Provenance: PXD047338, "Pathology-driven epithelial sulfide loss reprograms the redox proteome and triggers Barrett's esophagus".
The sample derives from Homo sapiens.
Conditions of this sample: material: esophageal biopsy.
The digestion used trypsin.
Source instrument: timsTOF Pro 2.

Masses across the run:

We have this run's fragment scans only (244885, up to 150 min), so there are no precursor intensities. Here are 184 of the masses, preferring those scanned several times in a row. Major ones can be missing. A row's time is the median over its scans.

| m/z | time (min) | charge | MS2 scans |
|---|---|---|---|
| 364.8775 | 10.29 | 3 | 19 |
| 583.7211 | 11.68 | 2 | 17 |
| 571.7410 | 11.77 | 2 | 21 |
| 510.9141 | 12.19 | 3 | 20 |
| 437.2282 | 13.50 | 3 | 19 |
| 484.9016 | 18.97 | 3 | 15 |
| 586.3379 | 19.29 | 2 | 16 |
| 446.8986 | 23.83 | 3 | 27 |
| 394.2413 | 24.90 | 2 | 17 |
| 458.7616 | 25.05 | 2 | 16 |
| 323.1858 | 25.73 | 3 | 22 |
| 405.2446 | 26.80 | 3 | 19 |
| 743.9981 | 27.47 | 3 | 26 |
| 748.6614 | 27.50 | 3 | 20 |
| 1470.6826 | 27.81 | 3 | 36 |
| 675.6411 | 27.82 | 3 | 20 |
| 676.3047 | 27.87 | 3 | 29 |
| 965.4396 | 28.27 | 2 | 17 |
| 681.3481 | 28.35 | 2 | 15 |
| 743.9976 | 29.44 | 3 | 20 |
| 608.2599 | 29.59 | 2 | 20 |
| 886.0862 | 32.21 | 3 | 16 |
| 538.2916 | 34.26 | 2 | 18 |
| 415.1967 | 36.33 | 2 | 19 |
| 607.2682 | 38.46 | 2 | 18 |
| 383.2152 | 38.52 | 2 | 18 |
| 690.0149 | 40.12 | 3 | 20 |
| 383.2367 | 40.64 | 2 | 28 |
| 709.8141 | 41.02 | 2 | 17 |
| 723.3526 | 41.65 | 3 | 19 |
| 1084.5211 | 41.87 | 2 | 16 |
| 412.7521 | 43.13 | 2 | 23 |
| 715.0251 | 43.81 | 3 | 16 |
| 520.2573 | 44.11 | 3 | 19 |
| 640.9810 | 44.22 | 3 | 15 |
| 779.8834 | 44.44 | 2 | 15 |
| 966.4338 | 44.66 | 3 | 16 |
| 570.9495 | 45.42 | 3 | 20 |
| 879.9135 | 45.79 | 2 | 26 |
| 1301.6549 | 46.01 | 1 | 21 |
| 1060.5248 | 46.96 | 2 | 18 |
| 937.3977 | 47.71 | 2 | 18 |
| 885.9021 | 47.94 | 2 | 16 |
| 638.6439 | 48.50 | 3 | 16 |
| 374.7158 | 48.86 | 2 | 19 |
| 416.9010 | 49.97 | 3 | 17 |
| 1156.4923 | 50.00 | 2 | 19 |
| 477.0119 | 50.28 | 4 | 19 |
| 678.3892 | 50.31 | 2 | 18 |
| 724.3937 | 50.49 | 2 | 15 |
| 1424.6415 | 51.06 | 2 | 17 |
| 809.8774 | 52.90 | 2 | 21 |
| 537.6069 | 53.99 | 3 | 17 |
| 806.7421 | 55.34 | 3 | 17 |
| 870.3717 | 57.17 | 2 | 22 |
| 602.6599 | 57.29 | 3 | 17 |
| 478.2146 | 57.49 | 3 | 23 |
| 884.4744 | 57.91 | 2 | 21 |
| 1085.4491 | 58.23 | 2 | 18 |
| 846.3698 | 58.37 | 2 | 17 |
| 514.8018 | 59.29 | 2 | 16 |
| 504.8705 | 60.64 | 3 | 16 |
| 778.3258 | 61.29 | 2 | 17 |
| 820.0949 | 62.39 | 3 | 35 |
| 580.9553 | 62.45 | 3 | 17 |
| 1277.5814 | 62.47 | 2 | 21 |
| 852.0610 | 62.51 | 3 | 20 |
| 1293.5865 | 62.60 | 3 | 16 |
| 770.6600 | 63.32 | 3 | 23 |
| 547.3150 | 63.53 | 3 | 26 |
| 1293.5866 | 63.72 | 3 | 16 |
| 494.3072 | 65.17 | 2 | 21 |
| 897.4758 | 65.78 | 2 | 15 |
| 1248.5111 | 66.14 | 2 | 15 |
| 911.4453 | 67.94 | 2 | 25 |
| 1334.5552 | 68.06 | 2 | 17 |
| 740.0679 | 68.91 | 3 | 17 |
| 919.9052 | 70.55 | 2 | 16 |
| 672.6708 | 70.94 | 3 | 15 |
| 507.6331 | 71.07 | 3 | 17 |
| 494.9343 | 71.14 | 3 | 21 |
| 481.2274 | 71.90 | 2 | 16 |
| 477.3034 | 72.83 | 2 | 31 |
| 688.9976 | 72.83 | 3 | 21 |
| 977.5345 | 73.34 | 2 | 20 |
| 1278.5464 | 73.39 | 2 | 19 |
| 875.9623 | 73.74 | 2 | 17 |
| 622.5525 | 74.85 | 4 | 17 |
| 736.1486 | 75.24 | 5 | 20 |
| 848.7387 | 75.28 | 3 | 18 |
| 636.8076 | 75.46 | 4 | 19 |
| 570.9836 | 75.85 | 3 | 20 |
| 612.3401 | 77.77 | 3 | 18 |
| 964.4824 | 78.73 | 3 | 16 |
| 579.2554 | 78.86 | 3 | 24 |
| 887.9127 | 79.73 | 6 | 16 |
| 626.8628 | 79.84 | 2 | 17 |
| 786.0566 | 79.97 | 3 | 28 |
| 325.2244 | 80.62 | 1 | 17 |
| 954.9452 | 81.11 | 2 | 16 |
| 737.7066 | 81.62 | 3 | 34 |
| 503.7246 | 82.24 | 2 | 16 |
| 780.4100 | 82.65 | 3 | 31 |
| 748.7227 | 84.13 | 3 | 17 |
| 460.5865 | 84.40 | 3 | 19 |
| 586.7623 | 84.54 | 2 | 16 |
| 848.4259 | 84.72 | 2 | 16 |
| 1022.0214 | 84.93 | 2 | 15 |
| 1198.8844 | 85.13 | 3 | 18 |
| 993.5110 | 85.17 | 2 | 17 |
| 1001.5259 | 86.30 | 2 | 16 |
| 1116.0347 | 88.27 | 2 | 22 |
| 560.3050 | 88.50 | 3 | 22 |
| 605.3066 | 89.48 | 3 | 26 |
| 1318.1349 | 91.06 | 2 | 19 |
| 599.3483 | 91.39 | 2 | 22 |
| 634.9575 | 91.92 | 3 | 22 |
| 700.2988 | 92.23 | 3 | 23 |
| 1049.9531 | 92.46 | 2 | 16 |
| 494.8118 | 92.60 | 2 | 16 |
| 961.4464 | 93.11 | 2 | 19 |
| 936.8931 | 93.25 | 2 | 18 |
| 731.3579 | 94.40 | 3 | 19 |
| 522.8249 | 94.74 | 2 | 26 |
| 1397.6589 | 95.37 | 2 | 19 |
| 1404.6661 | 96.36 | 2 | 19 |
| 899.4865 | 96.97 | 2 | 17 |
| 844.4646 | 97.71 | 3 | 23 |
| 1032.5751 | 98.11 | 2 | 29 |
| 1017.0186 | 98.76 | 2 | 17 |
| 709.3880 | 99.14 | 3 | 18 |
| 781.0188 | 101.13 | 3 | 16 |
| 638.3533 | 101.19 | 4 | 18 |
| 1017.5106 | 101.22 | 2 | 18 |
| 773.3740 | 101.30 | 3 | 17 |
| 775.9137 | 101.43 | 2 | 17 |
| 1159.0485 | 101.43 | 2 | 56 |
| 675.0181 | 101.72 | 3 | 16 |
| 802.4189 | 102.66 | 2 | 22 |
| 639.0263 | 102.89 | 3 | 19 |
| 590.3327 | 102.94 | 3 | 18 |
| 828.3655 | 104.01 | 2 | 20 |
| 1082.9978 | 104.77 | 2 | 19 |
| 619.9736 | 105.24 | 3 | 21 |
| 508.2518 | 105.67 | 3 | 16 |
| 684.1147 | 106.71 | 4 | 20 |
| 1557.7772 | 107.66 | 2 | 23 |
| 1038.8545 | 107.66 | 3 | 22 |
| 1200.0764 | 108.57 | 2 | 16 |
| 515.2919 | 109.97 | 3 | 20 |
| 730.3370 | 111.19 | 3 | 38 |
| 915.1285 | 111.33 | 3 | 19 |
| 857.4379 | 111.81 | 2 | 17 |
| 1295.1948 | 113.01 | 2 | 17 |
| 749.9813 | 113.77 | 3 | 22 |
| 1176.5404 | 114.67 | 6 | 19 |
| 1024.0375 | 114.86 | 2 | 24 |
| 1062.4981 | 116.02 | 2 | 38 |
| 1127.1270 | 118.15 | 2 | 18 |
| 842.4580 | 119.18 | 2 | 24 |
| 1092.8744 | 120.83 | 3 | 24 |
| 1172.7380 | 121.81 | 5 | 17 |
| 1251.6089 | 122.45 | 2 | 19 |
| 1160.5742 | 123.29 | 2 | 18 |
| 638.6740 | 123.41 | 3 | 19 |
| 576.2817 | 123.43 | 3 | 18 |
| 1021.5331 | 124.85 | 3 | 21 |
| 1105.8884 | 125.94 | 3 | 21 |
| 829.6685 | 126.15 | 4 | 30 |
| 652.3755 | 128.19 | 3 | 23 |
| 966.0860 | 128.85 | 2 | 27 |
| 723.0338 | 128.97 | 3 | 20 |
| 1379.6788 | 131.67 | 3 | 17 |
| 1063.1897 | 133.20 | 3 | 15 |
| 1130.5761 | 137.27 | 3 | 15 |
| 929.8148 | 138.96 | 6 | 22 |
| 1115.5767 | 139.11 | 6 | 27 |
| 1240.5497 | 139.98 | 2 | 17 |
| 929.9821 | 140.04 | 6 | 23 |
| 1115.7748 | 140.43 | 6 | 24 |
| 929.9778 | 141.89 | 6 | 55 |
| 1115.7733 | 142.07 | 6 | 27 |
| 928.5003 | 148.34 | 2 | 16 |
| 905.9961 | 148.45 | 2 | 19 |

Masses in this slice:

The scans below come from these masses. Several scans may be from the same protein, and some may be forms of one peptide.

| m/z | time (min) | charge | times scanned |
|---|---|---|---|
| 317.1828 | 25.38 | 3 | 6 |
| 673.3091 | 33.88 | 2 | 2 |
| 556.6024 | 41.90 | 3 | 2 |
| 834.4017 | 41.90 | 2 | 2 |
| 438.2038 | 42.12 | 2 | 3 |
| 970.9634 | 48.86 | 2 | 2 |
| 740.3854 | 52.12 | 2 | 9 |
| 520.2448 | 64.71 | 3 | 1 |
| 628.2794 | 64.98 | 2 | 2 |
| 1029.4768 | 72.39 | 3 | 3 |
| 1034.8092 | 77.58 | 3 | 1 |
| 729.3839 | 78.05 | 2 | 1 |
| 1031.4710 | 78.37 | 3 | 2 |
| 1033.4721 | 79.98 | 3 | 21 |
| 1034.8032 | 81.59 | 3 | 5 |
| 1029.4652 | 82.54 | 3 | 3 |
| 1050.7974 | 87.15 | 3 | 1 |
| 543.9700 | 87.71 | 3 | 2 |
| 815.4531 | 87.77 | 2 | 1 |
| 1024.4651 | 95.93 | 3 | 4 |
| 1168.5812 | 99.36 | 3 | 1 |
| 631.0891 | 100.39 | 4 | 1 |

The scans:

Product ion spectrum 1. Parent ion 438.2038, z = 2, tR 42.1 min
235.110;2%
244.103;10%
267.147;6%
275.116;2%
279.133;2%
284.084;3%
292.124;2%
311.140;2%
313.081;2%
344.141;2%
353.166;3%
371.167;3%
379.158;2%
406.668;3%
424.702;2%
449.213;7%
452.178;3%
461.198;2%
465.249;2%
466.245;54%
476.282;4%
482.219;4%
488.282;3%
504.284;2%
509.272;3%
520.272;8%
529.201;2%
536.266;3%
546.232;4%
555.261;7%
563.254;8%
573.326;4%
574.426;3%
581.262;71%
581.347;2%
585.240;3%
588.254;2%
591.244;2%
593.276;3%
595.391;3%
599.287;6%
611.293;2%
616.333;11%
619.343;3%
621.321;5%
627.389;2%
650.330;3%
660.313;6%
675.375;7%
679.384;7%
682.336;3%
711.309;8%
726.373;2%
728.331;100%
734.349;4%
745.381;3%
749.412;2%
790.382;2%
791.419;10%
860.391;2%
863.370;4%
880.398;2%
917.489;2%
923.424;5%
Peak assignments:
y5 581.262
y6 728.331
b4 529.201
y5-H2O 563.254
y6-NH3 711.309
a2 267.147
internal FS 235.110
Likeliest peptide: FFSM(+15.99)AEK, probability 60%; another sequence or form, probability 40%
From: Tetratricopeptide repeat protein 21B (TTC21B, Q7Z4L5), if the peptide is right

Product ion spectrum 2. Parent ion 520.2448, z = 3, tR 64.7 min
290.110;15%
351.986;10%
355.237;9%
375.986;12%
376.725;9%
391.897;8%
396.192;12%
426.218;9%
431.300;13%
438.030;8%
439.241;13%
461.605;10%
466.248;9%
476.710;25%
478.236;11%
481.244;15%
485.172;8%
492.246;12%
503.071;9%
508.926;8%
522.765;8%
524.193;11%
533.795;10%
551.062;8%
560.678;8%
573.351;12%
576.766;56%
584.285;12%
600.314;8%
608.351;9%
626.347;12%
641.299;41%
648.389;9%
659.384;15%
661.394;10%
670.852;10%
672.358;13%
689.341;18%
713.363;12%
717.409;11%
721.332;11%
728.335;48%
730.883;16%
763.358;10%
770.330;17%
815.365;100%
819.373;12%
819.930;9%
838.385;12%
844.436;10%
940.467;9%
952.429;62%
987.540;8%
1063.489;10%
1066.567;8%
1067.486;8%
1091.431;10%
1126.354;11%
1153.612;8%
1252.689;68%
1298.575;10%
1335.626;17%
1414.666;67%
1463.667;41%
Peak assignments:
y4 584.285
y5 641.299
y6 728.335
y7 815.365
y8 952.429
y8 2+ 476.710
y10 2+ 576.766
y12 1414.666
b3-H2O 290.110
Likeliest peptide: GSYVSIHSSGFRDF, probability 99%
From: Spliceosome RNA helicase DDX39B (DDX39B, Q13838) (or a close relative)

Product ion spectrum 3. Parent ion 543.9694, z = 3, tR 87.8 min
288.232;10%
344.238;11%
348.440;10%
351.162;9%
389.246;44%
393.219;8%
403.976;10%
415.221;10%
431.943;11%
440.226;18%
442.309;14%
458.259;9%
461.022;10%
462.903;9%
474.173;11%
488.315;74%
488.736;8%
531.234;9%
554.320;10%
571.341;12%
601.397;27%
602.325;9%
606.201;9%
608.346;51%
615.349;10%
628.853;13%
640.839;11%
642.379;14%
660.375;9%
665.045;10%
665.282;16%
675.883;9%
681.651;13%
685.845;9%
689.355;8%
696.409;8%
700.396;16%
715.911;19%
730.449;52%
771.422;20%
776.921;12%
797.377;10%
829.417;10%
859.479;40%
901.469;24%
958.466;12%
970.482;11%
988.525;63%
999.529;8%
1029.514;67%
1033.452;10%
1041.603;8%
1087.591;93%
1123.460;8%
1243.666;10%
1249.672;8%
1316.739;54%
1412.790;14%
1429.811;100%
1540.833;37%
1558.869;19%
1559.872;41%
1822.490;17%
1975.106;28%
Peak assignments:
y3 389.246
y4 488.315
y5 601.397
y6 730.449
y7 859.479
y8 988.525
y9 1087.591
y10 2+ 608.346
y11 1316.739
y12 1429.811
y13 1558.869
b4 415.221
b6 642.379
b7 771.422
b9 1029.514
y12-NH3 1412.790
y13-H2O 1540.833
internal TKVE 458.259
Likeliest peptide: AELTKVEEEIVTLR, probability 99%
From: Tumor protein D54 (TPD52L2, O43399)

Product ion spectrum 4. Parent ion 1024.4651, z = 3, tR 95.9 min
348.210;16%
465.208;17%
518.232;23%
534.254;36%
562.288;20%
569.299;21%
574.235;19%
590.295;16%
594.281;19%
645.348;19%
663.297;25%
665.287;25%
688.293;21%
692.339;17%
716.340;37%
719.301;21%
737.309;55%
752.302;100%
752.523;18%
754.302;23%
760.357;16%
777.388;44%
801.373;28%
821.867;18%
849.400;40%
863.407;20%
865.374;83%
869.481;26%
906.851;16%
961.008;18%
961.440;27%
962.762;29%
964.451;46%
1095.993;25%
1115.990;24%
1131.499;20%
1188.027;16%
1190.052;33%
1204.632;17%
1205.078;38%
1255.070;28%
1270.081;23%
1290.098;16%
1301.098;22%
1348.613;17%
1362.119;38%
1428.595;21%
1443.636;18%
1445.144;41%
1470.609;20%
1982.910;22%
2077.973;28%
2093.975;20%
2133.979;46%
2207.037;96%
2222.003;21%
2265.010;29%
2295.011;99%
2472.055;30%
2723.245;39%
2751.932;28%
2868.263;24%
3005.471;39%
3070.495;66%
Peak assignments:
y4 518.232
y6 752.302
y7 865.374
y8 964.451
y21 2+ 1190.052
y23 2+ 1290.098
b17 2+ 961.440
b20 2207.037
y12-H2O 1348.613
b14-NH3 2+ 801.373
Likeliest peptide: TLYDAELSQ(+0.98)MQSHISDTSVVLSM(+15.99)DNNR, probability 45%; TLYDAELSQMQ(+0.98)SHISDTSVVLSM(+15.99)DNNR, probability 40%; another sequence or form, probability 15%
Positional isomers that this scan does not fully resolve.
From: Keratin, type II cytoskeletal 3 (KRT3, P12035) (or a close relative), a common contaminant, if the peptide is right

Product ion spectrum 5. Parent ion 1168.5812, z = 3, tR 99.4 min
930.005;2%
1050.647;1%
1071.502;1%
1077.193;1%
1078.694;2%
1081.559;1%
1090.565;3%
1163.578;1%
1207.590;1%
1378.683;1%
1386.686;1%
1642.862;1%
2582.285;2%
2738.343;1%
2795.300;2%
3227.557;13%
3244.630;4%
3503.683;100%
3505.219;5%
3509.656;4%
Peak assignments:
y29 3227.557
b25 2+ 1378.683
b25-H2O 2738.343
precursor 3503.683
Likeliest peptide: YLPEVM(+15.99)GDGLANQINNPEVEVDITKPDM(+15.99)TIR, probability 60%; ESFFRVVPQFVVFYLIYTWGTEEFERSK, probability 10%; another sequence or form, probability 30%
Another sequence also explains some of the peaks.
From: Glypican-1 (GPC1, P35052), if the peptide is right

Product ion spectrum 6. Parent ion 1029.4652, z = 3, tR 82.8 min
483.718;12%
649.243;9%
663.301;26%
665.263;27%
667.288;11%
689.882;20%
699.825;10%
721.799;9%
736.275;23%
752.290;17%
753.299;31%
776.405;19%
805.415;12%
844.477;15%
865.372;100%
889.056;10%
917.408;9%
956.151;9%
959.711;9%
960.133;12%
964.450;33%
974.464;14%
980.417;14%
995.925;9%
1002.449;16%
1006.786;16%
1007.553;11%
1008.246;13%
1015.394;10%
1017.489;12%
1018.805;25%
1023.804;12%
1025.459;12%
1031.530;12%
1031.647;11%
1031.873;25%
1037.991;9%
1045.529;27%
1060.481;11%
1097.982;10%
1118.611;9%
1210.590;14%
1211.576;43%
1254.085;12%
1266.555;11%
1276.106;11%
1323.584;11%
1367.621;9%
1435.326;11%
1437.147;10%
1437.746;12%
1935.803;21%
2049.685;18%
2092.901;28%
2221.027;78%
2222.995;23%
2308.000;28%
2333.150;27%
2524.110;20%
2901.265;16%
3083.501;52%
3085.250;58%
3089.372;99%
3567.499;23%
Peak assignments:
y5 665.263
y6 752.290
y7 865.372
y8 964.450
b22 2+ 1211.576
y9-H2O 1045.529
b23-H2O 2+ 1276.106
precursor-NH3 3+ 1023.804
Likeliest peptide: TLYDAELSQM(+15.99)QSHISDTSVVLSM(+15.99)DNNR, probability 25%; another sequence or form, probability 75%
From: Keratin, type II cytoskeletal 3 (KRT3, P12035) (or a close relative), a common contaminant, if the peptide is right

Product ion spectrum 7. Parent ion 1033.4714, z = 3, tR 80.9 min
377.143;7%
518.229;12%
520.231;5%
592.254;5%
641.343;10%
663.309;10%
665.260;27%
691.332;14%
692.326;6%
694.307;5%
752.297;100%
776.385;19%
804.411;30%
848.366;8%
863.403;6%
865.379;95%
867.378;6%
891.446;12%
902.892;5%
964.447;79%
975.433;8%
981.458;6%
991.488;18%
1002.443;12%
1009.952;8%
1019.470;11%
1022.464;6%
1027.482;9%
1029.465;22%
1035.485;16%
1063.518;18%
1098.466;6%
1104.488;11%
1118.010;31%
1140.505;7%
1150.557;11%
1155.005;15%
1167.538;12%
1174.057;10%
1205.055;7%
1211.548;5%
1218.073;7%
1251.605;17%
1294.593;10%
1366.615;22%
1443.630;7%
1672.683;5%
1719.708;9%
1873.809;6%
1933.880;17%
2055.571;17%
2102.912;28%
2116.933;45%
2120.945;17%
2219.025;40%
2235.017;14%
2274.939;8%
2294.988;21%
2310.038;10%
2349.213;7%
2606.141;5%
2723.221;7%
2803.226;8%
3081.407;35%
Peak assignments:
y4 518.229
y5 665.260
y6 752.297
y7 865.379
y8 964.447
y9 1063.518
y10 1150.557
y11 1251.605
y12 1366.615
b5 592.254
b21 2+ 1174.057
y7-NH3 848.366
b19-H2O 2116.933
precursor-H2O 3+ 1027.482
Likeliest peptide: T(+27.99)LYDAELSQMQSHISDTSVVLSM(+15.99)DNNR, probability 15%; (+27.99)-TLYDAELSQMQSHISDTSVVLSM(+15.99)DNNR, probability 15%; another sequence or form, probability 70%
Positional isomers that this scan does not fully resolve.
From: Keratin, type II cytoskeletal 3 (KRT3, P12035) (or a close relative), a common contaminant, if the peptide is right

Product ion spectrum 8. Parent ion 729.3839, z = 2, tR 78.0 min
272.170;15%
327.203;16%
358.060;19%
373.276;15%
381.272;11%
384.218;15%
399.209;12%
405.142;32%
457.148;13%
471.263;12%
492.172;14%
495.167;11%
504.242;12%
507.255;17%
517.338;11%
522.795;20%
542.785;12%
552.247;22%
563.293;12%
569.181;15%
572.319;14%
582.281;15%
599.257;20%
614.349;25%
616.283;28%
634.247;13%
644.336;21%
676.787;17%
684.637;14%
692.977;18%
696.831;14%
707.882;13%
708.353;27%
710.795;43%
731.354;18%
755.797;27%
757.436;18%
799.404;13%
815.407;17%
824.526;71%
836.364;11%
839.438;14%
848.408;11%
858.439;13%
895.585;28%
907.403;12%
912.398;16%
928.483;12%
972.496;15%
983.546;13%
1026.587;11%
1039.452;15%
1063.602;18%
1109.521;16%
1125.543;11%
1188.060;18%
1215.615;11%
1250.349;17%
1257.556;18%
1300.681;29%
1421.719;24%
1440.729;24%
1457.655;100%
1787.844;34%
Peak assignments:
y3 373.276
y5 517.338
y8 824.526
b6 634.247
Likeliest peptide: ASM(+15.99)QEAPPLGSLLK, probability 60%; another sequence or form, probability 40%
From: Microtubule-associated serine/threonine-protein kinase 4 (MAST4, O15021), if the peptide is right

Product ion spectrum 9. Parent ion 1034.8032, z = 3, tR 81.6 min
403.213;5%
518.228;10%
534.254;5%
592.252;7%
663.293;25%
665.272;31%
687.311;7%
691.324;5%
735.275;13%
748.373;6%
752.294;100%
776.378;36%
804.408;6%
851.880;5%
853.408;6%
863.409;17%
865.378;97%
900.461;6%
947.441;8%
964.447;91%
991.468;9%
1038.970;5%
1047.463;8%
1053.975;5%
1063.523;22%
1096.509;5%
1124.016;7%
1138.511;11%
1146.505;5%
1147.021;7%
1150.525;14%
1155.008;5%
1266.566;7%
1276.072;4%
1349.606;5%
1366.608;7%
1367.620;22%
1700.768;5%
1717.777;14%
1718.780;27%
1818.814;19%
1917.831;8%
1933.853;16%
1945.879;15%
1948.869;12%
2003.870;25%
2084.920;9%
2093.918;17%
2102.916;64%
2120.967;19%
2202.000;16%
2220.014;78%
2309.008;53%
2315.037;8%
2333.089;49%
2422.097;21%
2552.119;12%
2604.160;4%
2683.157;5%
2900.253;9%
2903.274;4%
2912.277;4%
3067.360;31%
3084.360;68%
Peak assignments:
y4 518.228
y6 752.294
y7 865.378
y8 964.447
y9 1063.523
y12 1366.608
y6-NH3 735.275
b24-NH3 2683.157
Likeliest peptide: TLYEMELSQMQSHASDTSVVLSM(+15.99)DNNR, probability 40%; TLYDAELSQM(+31.99)QSHISDTSVVLSM(+15.99)DNNR, probability 35%; another sequence or form, probability 25%
Another sequence also explains some of the peaks.
From: Keratin, type II cytoskeletal 2 oral (KRT76, Q01546) (or a close relative), a common contaminant, if the peptide is right

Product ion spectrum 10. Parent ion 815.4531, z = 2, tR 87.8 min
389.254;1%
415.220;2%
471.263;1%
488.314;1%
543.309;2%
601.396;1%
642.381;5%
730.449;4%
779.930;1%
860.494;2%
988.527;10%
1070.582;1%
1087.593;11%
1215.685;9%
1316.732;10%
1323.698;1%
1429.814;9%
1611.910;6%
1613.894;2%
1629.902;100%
Same neutral mass as scan 3, at another charge and at about the same time. The peaks in common include that scan's y3, y4, y5, y6, y8, y9, y11 and y12.
Peak assignments:
y3 389.254
y4 488.314
y5 601.396
y6 730.449
y8 988.527
y9 1087.593
y10 1215.685
y11 1316.732
y12 1429.814
y13 2+ 779.930
b4 415.220
b5 543.309
b6 642.381
y9-NH3 1070.582
precursor 1629.902
Likeliest peptide: AELTKVEEEIVTLR, probability 99%
From: Tumor protein D54 (TPD52L2, O43399)

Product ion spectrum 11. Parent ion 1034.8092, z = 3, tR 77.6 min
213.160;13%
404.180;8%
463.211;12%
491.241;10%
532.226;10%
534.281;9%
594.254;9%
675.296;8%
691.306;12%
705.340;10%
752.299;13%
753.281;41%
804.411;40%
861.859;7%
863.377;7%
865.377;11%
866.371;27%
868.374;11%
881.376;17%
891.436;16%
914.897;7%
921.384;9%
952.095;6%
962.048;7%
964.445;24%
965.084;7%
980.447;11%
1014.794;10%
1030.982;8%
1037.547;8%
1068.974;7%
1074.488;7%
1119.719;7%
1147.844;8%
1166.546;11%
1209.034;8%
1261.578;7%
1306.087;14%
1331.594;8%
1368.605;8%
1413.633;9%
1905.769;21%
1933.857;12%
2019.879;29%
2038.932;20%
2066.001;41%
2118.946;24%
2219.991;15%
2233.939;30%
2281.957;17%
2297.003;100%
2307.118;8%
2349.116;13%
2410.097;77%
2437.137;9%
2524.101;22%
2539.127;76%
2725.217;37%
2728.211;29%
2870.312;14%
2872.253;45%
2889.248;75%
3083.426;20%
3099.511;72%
Peak assignments:
y7 881.376
y8 980.447
y10 1166.546
y20 2297.003
y21 2410.097
y22 2539.127
y24 2725.217
b6-H2O 675.296
Likeliest peptide: TLYDAELSQM(+15.99)QSHISDTSVVLSM(+31.99)DNNR, probability 30%; TLYDAELSQMQSH(+15.99)ISDTSVVLSM(+31.99)DNNR, probability 5%; another sequence or form, probability 65%
Positional isomers that this scan does not fully resolve.
From: Keratin, type II cytoskeletal 3 (KRT3, P12035) (or a close relative), a common contaminant, if the peptide is right

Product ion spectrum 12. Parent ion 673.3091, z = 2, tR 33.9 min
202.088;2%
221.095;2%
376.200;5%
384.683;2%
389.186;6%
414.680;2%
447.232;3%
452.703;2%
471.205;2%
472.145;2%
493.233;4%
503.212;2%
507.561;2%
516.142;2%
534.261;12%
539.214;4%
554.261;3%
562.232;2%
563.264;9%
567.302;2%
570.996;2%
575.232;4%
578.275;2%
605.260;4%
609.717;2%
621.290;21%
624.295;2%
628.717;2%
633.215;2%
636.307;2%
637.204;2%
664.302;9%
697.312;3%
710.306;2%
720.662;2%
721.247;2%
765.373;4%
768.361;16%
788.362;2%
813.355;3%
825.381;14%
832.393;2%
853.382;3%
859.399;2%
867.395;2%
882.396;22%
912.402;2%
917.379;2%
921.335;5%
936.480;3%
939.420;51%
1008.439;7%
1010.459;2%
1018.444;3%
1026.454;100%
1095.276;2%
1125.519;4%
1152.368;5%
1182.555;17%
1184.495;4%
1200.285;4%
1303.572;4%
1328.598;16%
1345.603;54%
Peak assignments:
y3 376.200
y4 447.232
y5 534.261
y6 621.290
y7 768.361
y7 2+ 384.683
y8 825.381
y9 882.396
y10 939.420
y11 1026.454
y12 1125.519
y12 2+ 563.264
y13 1182.555
b2 221.095
y11-H2O 1008.439
y12-H2O 2+ 554.261
b4-H2O 389.186
precursor-H2O 2+ 664.302
precursor 1345.603
Likeliest peptide: YGVSGGGFSSASNR, probability 99%
From: Keratin, type II cytoskeletal 3 (KRT3, P12035) (or a close relative), a common contaminant

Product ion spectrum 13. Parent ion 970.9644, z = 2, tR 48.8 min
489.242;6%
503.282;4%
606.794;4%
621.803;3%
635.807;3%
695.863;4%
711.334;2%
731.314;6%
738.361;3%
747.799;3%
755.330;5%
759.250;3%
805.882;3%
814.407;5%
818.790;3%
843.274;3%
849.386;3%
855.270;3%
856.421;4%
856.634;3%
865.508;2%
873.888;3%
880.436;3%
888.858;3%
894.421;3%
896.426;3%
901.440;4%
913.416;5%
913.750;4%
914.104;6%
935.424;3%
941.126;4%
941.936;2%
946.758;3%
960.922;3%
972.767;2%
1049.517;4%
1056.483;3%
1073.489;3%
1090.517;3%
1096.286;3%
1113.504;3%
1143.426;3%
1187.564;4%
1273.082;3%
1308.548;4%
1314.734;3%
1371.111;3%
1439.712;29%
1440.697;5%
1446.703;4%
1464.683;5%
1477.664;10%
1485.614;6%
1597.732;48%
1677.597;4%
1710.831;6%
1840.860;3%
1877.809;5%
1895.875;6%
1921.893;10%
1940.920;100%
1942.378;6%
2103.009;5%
Peak assignments:
y8 814.407
y9 901.440
y12 1187.564
y16 1597.732
y17 1710.831
b9-H2O 894.421
b15-H2O 1477.664
precursor 1940.920
Likeliest peptide: TELPSPESAQSPSPSGDVR, probability 90%
From: Microtubule-associated serine/threonine-protein kinase 4 (MAST4, O15021)

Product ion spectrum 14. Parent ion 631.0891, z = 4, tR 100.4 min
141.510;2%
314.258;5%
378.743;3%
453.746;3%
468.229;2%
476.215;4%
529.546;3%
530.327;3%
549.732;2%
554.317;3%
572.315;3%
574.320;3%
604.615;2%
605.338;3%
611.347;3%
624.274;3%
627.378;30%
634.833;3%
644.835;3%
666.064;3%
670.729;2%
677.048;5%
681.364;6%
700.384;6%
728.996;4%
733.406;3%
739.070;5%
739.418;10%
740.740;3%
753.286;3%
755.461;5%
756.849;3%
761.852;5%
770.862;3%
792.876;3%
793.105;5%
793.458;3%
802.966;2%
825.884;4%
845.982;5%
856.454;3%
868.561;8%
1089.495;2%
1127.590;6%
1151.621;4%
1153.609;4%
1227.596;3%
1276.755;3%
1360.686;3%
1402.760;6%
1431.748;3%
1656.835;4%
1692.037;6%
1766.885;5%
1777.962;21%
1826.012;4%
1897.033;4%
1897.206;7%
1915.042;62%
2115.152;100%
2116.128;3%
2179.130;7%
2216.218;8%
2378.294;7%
Peak assignments:
y4 530.327
y5 627.378
y7 868.561
y14 2+ 845.982
y15 1777.962
y16 1915.042
y18 2115.152
y19 4+ 554.317
y20 3+ 793.105
b14 2+ 770.862
b16 1766.885
y13-H2O 2+ 793.458
y16-H2O 1897.033
b5-H2O 476.215
b14-H2O 2+ 761.852
Likeliest peptide: GSYVSIHSSGFRDFLLKPELLR, probability 90%
From: Spliceosome RNA helicase DDX39B (DDX39B, Q13838) (or a close relative)

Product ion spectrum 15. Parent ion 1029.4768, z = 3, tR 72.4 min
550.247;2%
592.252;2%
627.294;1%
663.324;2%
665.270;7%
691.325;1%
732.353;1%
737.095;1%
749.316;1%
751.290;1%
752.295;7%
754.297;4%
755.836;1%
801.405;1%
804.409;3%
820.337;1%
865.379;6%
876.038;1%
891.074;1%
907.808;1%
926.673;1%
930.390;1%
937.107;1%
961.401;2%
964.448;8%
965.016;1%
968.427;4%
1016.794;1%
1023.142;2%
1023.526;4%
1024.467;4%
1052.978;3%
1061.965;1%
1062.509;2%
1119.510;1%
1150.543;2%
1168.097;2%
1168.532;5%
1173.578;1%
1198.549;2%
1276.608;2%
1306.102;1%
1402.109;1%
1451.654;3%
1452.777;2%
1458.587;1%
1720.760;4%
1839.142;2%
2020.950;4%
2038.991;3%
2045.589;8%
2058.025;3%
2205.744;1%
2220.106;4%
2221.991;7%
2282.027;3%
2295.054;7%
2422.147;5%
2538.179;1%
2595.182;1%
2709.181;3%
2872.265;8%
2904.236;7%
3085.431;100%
Peak assignments:
y5 665.270
y6 752.295
y7 865.379
y8 964.448
y10 1150.543
y24 2709.181
y25 2872.265
b10 1168.532
b15 1720.760
b19 2+ 1061.965
b20 2221.991
b22 2422.147
y18-H2O 2+ 1024.467
b19-H2O 2+ 1052.978
Likeliest peptide: TLYDAELSQM(+15.99)QSHISDTSVVLSM(+15.99)DNNR, probability 90%
From: Keratin, type II cytoskeletal 3 (KRT3, P12035) (or a close relative), a common contaminant

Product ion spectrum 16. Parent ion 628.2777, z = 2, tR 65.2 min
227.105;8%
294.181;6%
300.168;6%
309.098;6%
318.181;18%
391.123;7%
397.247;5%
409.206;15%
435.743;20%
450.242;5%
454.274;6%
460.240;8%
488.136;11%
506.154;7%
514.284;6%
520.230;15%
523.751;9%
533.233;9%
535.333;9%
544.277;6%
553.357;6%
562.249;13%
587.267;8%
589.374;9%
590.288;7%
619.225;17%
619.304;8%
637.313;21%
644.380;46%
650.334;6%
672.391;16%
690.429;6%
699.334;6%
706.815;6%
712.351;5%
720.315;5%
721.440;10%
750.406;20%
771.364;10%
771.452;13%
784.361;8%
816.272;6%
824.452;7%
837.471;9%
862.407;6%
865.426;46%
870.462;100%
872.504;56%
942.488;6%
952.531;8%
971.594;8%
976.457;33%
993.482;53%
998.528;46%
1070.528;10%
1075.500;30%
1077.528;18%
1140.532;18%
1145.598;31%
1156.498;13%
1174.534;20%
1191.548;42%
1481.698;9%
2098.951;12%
Peak assignments:
y2 294.181
y3 409.206
y5 637.313
y6 750.406
y7 865.426
b3 391.123
b4 506.154
y4-H2O 520.230
y5-H2O 619.304
y8-H2O 976.457
y9-H2O 2+ 562.249
b4-H2O 488.136
Likeliest peptide: NM(+15.99)EDLVEDFK, probability 99%
From: Keratin, type II cytoskeletal 3 (KRT3, P12035) (or a close relative), a common contaminant
Likely co-fragmented peptide: STPVTVVLPDTK (2+, m/z 628.86): y4 460.240, y6 672.391, y7 771.452, y8 872.504

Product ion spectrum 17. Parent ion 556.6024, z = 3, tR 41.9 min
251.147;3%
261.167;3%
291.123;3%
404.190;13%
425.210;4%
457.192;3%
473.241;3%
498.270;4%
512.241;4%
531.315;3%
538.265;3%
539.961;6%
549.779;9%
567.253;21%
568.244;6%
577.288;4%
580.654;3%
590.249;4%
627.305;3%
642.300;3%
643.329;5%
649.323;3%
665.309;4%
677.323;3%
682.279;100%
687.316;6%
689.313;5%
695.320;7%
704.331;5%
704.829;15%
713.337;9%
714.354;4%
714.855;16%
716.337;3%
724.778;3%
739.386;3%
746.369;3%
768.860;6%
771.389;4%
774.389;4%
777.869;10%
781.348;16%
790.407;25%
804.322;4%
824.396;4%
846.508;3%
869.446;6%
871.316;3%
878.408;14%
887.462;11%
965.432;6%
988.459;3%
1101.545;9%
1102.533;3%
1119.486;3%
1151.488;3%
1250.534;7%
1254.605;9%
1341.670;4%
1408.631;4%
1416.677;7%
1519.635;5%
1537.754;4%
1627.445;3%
Peak assignments:
y4 404.190
y5 567.253
y6 682.279
y7 781.348
y8 878.408
y9 965.432
y11 1151.488
y13 2+ 704.331
y14 2+ 777.869
b7 790.407
b8 887.462
b10 1101.545
y13-H2O 2+ 695.320
y14-H2O 2+ 768.860
b8-H2O 869.446
internal PVDYD 590.249
Likeliest peptide: IFQKGESPVDYDGGR, probability 99%
From: Protein disulfide-isomerase A6 (PDIA6, Q15084)

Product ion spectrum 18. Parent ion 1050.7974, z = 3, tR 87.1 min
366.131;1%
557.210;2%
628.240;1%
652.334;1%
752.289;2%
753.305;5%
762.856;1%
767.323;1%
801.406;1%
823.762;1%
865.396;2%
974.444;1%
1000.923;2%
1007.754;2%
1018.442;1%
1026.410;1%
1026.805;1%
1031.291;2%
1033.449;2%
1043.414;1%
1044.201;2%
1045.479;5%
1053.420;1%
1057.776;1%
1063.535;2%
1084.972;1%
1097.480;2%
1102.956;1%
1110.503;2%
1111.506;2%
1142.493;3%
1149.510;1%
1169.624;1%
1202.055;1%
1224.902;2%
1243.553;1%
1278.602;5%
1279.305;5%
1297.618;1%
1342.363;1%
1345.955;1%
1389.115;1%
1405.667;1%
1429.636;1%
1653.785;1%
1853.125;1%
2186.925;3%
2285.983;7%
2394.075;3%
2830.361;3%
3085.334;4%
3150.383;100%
Peak assignments:
y6 752.289
y7 865.396
y9 1063.535
y13 2+ 767.323
b17 2+ 1000.923
b19 2186.925
b20 2285.983
b22 2+ 1243.553
y21-CH4SO 2394.075
b19-H2O 2+ 1084.972
precursor 3150.383
Likeliest peptide: TLYDAELSQMQSHIS(+79.97)DTSVVLSM(+15.99)DNNR, probability 25%; TLYDAELSQMQS(+79.97)HISDTSVVLSM(+15.99)DNNR, probability 10%; TLYDAELS(+79.97)QMQSHISDTSVVLSM(+15.99)DNNR, probability 10%; TLYDAELSQMQSHISDT(+79.97)SVVLSM(+15.99)DNNR, probability 5%; another sequence or form, probability 50%
Positional isomers that this scan does not fully resolve.
From: Keratin, type II cytoskeletal 3 (KRT3, P12035) (or a close relative), a common contaminant, if the peptide is right

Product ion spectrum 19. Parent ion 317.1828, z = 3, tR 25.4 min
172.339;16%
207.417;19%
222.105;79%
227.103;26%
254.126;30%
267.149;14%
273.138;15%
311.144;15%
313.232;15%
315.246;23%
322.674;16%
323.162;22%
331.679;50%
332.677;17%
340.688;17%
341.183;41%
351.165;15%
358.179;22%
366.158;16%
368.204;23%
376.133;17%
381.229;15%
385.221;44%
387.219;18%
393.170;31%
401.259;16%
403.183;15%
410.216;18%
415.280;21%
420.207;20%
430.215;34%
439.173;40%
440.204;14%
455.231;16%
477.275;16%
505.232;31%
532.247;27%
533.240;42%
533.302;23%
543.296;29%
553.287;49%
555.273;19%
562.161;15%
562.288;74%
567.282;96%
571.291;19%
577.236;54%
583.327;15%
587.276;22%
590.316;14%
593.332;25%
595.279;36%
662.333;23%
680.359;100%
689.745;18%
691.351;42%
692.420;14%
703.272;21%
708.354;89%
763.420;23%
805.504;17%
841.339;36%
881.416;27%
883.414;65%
Peak assignments: none made
Likeliest peptide: unassigned

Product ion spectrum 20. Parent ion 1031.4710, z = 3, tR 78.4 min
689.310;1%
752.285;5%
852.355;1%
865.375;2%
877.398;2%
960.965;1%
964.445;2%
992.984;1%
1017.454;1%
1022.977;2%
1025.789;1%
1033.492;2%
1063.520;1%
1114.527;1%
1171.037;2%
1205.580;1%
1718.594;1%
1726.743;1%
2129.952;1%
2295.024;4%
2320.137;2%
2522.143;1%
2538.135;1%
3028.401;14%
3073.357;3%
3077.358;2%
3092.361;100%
Peak assignments:
y6 752.285
y7 865.375
y8 964.445
y9 1063.520
b15 1726.743
b20 2+ 1114.527
b21 2+ 1171.037
b22-H2O 2+ 1205.580
precursor-NH3 3+ 1025.789
precursor 3092.361
Likeliest peptide: TLYDAELSQMQSHISDTSVVLSM(+15.99)DNNR, carrying a sodium ion in place of a proton (+21.982 Da) at an undetermined site, probability 40%; another sequence or form, probability 60%
From: Keratin, type II cytoskeletal 3 (KRT3, P12035) (or a close relative), a common contaminant, if the peptide is right

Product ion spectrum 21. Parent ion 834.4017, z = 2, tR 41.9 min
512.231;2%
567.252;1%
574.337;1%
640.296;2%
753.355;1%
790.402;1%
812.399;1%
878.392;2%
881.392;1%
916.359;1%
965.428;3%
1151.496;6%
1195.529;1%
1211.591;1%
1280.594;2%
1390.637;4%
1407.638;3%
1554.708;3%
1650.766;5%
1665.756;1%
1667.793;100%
The same neutral mass as scan 17, at another charge and at about the same time. The peaks in common include scan 17's b7, y5, y8, y9 and y11.
Peak assignments:
y5 567.252
y8 878.392
y9 965.428
y11 1151.496
y12 2+ 640.296
y13 1407.638
y14 1554.708
b5 574.337
b7 790.402
y13-NH3 1390.637
precursor 1667.793
Likeliest peptide: IFQKGESPVDYDGGR, probability 99%
From: Protein disulfide-isomerase A6 (PDIA6, Q15084)

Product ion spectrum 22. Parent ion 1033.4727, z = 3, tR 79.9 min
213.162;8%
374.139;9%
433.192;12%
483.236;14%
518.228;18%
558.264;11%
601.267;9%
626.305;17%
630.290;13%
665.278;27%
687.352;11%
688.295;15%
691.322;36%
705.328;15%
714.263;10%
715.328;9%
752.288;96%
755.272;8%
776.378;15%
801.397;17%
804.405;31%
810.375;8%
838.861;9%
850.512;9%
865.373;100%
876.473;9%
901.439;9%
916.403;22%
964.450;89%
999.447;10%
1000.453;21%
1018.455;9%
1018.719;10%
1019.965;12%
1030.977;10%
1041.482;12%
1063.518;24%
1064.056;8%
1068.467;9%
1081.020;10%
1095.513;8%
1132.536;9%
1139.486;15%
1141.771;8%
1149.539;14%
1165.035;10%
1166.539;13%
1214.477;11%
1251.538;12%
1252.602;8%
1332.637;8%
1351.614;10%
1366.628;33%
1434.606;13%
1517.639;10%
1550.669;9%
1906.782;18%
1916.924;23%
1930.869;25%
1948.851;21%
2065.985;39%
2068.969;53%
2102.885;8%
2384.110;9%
Peak assignments:
y4 518.228
y5 665.278
y6 752.288
y7 865.373
y7 2+ 433.192
y8 964.450
y9 1063.518
y11 2+ 626.305
y12 1366.628
b17 1948.851
b18 2+ 1018.455
y5-CH4SO 601.267
y6-CH4SO 688.295
y10-H2O 1132.536
b17-H2O 1930.869
b21-H2O 2+ 1165.035
Likeliest peptide: T(+27.99)LYDAELSQMQSHISDTSVVLSM(+15.99)DNNR, probability 10%; TLYDAELS(+27.99)QMQSHISDTSVVLSM(+15.99)DNNR, probability 5%; TLYDAELSQMQSHIS(+27.99)DTSVVLSM(+15.99)DNNR, probability 5%; TLYDAELSQMQS(+27.99)HISDTSVVLSM(+15.99)DNNR, probability 5%; another sequence or form, probability 75%
Positional isomers that this scan does not fully resolve.
From: Keratin, type II cytoskeletal 3 (KRT3, P12035) (or a close relative), a common contaminant, if the peptide is right

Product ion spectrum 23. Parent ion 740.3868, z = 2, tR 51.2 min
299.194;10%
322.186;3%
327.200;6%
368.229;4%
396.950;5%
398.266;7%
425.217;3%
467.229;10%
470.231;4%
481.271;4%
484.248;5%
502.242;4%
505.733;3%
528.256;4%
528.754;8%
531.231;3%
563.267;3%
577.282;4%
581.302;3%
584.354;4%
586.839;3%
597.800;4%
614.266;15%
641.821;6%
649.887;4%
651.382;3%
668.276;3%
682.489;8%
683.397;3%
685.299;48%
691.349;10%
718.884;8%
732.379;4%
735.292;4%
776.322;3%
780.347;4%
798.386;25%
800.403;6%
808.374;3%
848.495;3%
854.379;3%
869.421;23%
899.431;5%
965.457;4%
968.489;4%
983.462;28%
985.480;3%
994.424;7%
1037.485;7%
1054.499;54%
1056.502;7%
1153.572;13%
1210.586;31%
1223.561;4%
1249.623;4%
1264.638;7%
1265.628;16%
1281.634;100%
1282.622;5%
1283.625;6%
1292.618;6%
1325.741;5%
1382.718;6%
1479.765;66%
Peak assignments: none made
Likeliest peptide: no confident match

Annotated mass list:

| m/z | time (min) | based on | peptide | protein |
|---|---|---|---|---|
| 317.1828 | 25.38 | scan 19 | unlabelled | - |
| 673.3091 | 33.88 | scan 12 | YGVSGGGFSSASNR | KRT3 (or a close relative), a contaminant |
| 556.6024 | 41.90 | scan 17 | IFQKGESPVDYDGGR | PDIA6 |
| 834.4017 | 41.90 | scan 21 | IFQKGESPVDYDGGR | PDIA6 |
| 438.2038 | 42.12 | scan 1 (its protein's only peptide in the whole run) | FFSM(+15.99)AEK (uncertain) | TTC21B, if the peptide is right (rests on one peptide) |
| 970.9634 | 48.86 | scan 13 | TELPSPESAQSPSPSGDVR | MAST4 |
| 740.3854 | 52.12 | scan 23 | unlabelled | - |
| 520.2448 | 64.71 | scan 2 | GSYVSIHSSGFRDF | DDX39B (or a close relative) |
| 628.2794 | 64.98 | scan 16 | NM(+15.99)EDLVEDFK | KRT3 (or a close relative), a contaminant |
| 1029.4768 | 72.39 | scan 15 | TLYDAELSQM(+15.99)QSHISDTSVVLSM(+15.99)DNNR | KRT3 (or a close relative), a contaminant |
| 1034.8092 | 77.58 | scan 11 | TLYDAELSQM(+15.99)QSHISDTSVVLSM(+31.99)DNNR (only a guess) | KRT3 (or a close relative), a contaminant, if the peptide is right |
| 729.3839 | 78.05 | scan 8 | ASM(+15.99)QEAPPLGSLLK (uncertain) | MAST4, if the peptide is right |
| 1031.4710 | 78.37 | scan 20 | TLYDAELSQMQSHISDTSVVLSM(+15.99)DNNR with a sodium ion in place of a proton (+21.982 Da); the site is not settled (only a guess) | KRT3 (or a close relative), a contaminant, if the peptide is right |
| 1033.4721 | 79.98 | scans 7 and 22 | T(+27.99)LYDAELSQMQSHISDTSVVLSM(+15.99)DNNR (only a guess) | KRT3 (or a close relative), a contaminant, if the peptide is right |
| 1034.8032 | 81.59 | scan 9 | TLYEMELSQMQSHASDTSVVLSM(+15.99)DNNR (only a guess) | KRT76 (or a close relative), a contaminant, if the peptide is right |
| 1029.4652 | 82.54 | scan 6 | TLYDAELSQM(+15.99)QSHISDTSVVLSM(+15.99)DNNR (only a guess) | KRT3 (or a close relative), a contaminant, if the peptide is right |
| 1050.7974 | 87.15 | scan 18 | TLYDAELSQMQSHIS(+79.97)DTSVVLSM(+15.99)DNNR (only a guess) | KRT3 (or a close relative), a contaminant, if the peptide is right |
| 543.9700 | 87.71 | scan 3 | AELTKVEEEIVTLR | TPD52L2 |
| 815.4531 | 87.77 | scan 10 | AELTKVEEEIVTLR | TPD52L2 |
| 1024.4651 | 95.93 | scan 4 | TLYDAELSQ(+0.98)MQSHISDTSVVLSM(+15.99)DNNR (only a guess) | KRT3 (or a close relative), a contaminant, if the peptide is right |
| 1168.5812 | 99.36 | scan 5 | YLPEVM(+15.99)GDGLANQINNPEVEVDITKPDM(+15.99)TIR (uncertain) | GPC1, if the peptide is right |
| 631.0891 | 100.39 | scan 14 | GSYVSIHSSGFRDFLLKPELLR | DDX39B (or a close relative) |

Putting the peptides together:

- Scans 2 and 14: 2 peptides of Spliceosome RNA helicase DDX39B (DDX39B, Q13838). These scans cover residues 37-58 of its 428 residues. Each could also come from a close relative.
- Scans 12, 15 and 16: 3 peptides of Keratin, type II cytoskeletal 3 (KRT3, P12035), a common contaminant. These scans cover residues 278-287, 337-363 and 597-610 of its 628 residues. Scans 4, 6, 7, 11, 18, 20 and 22 may belong here too.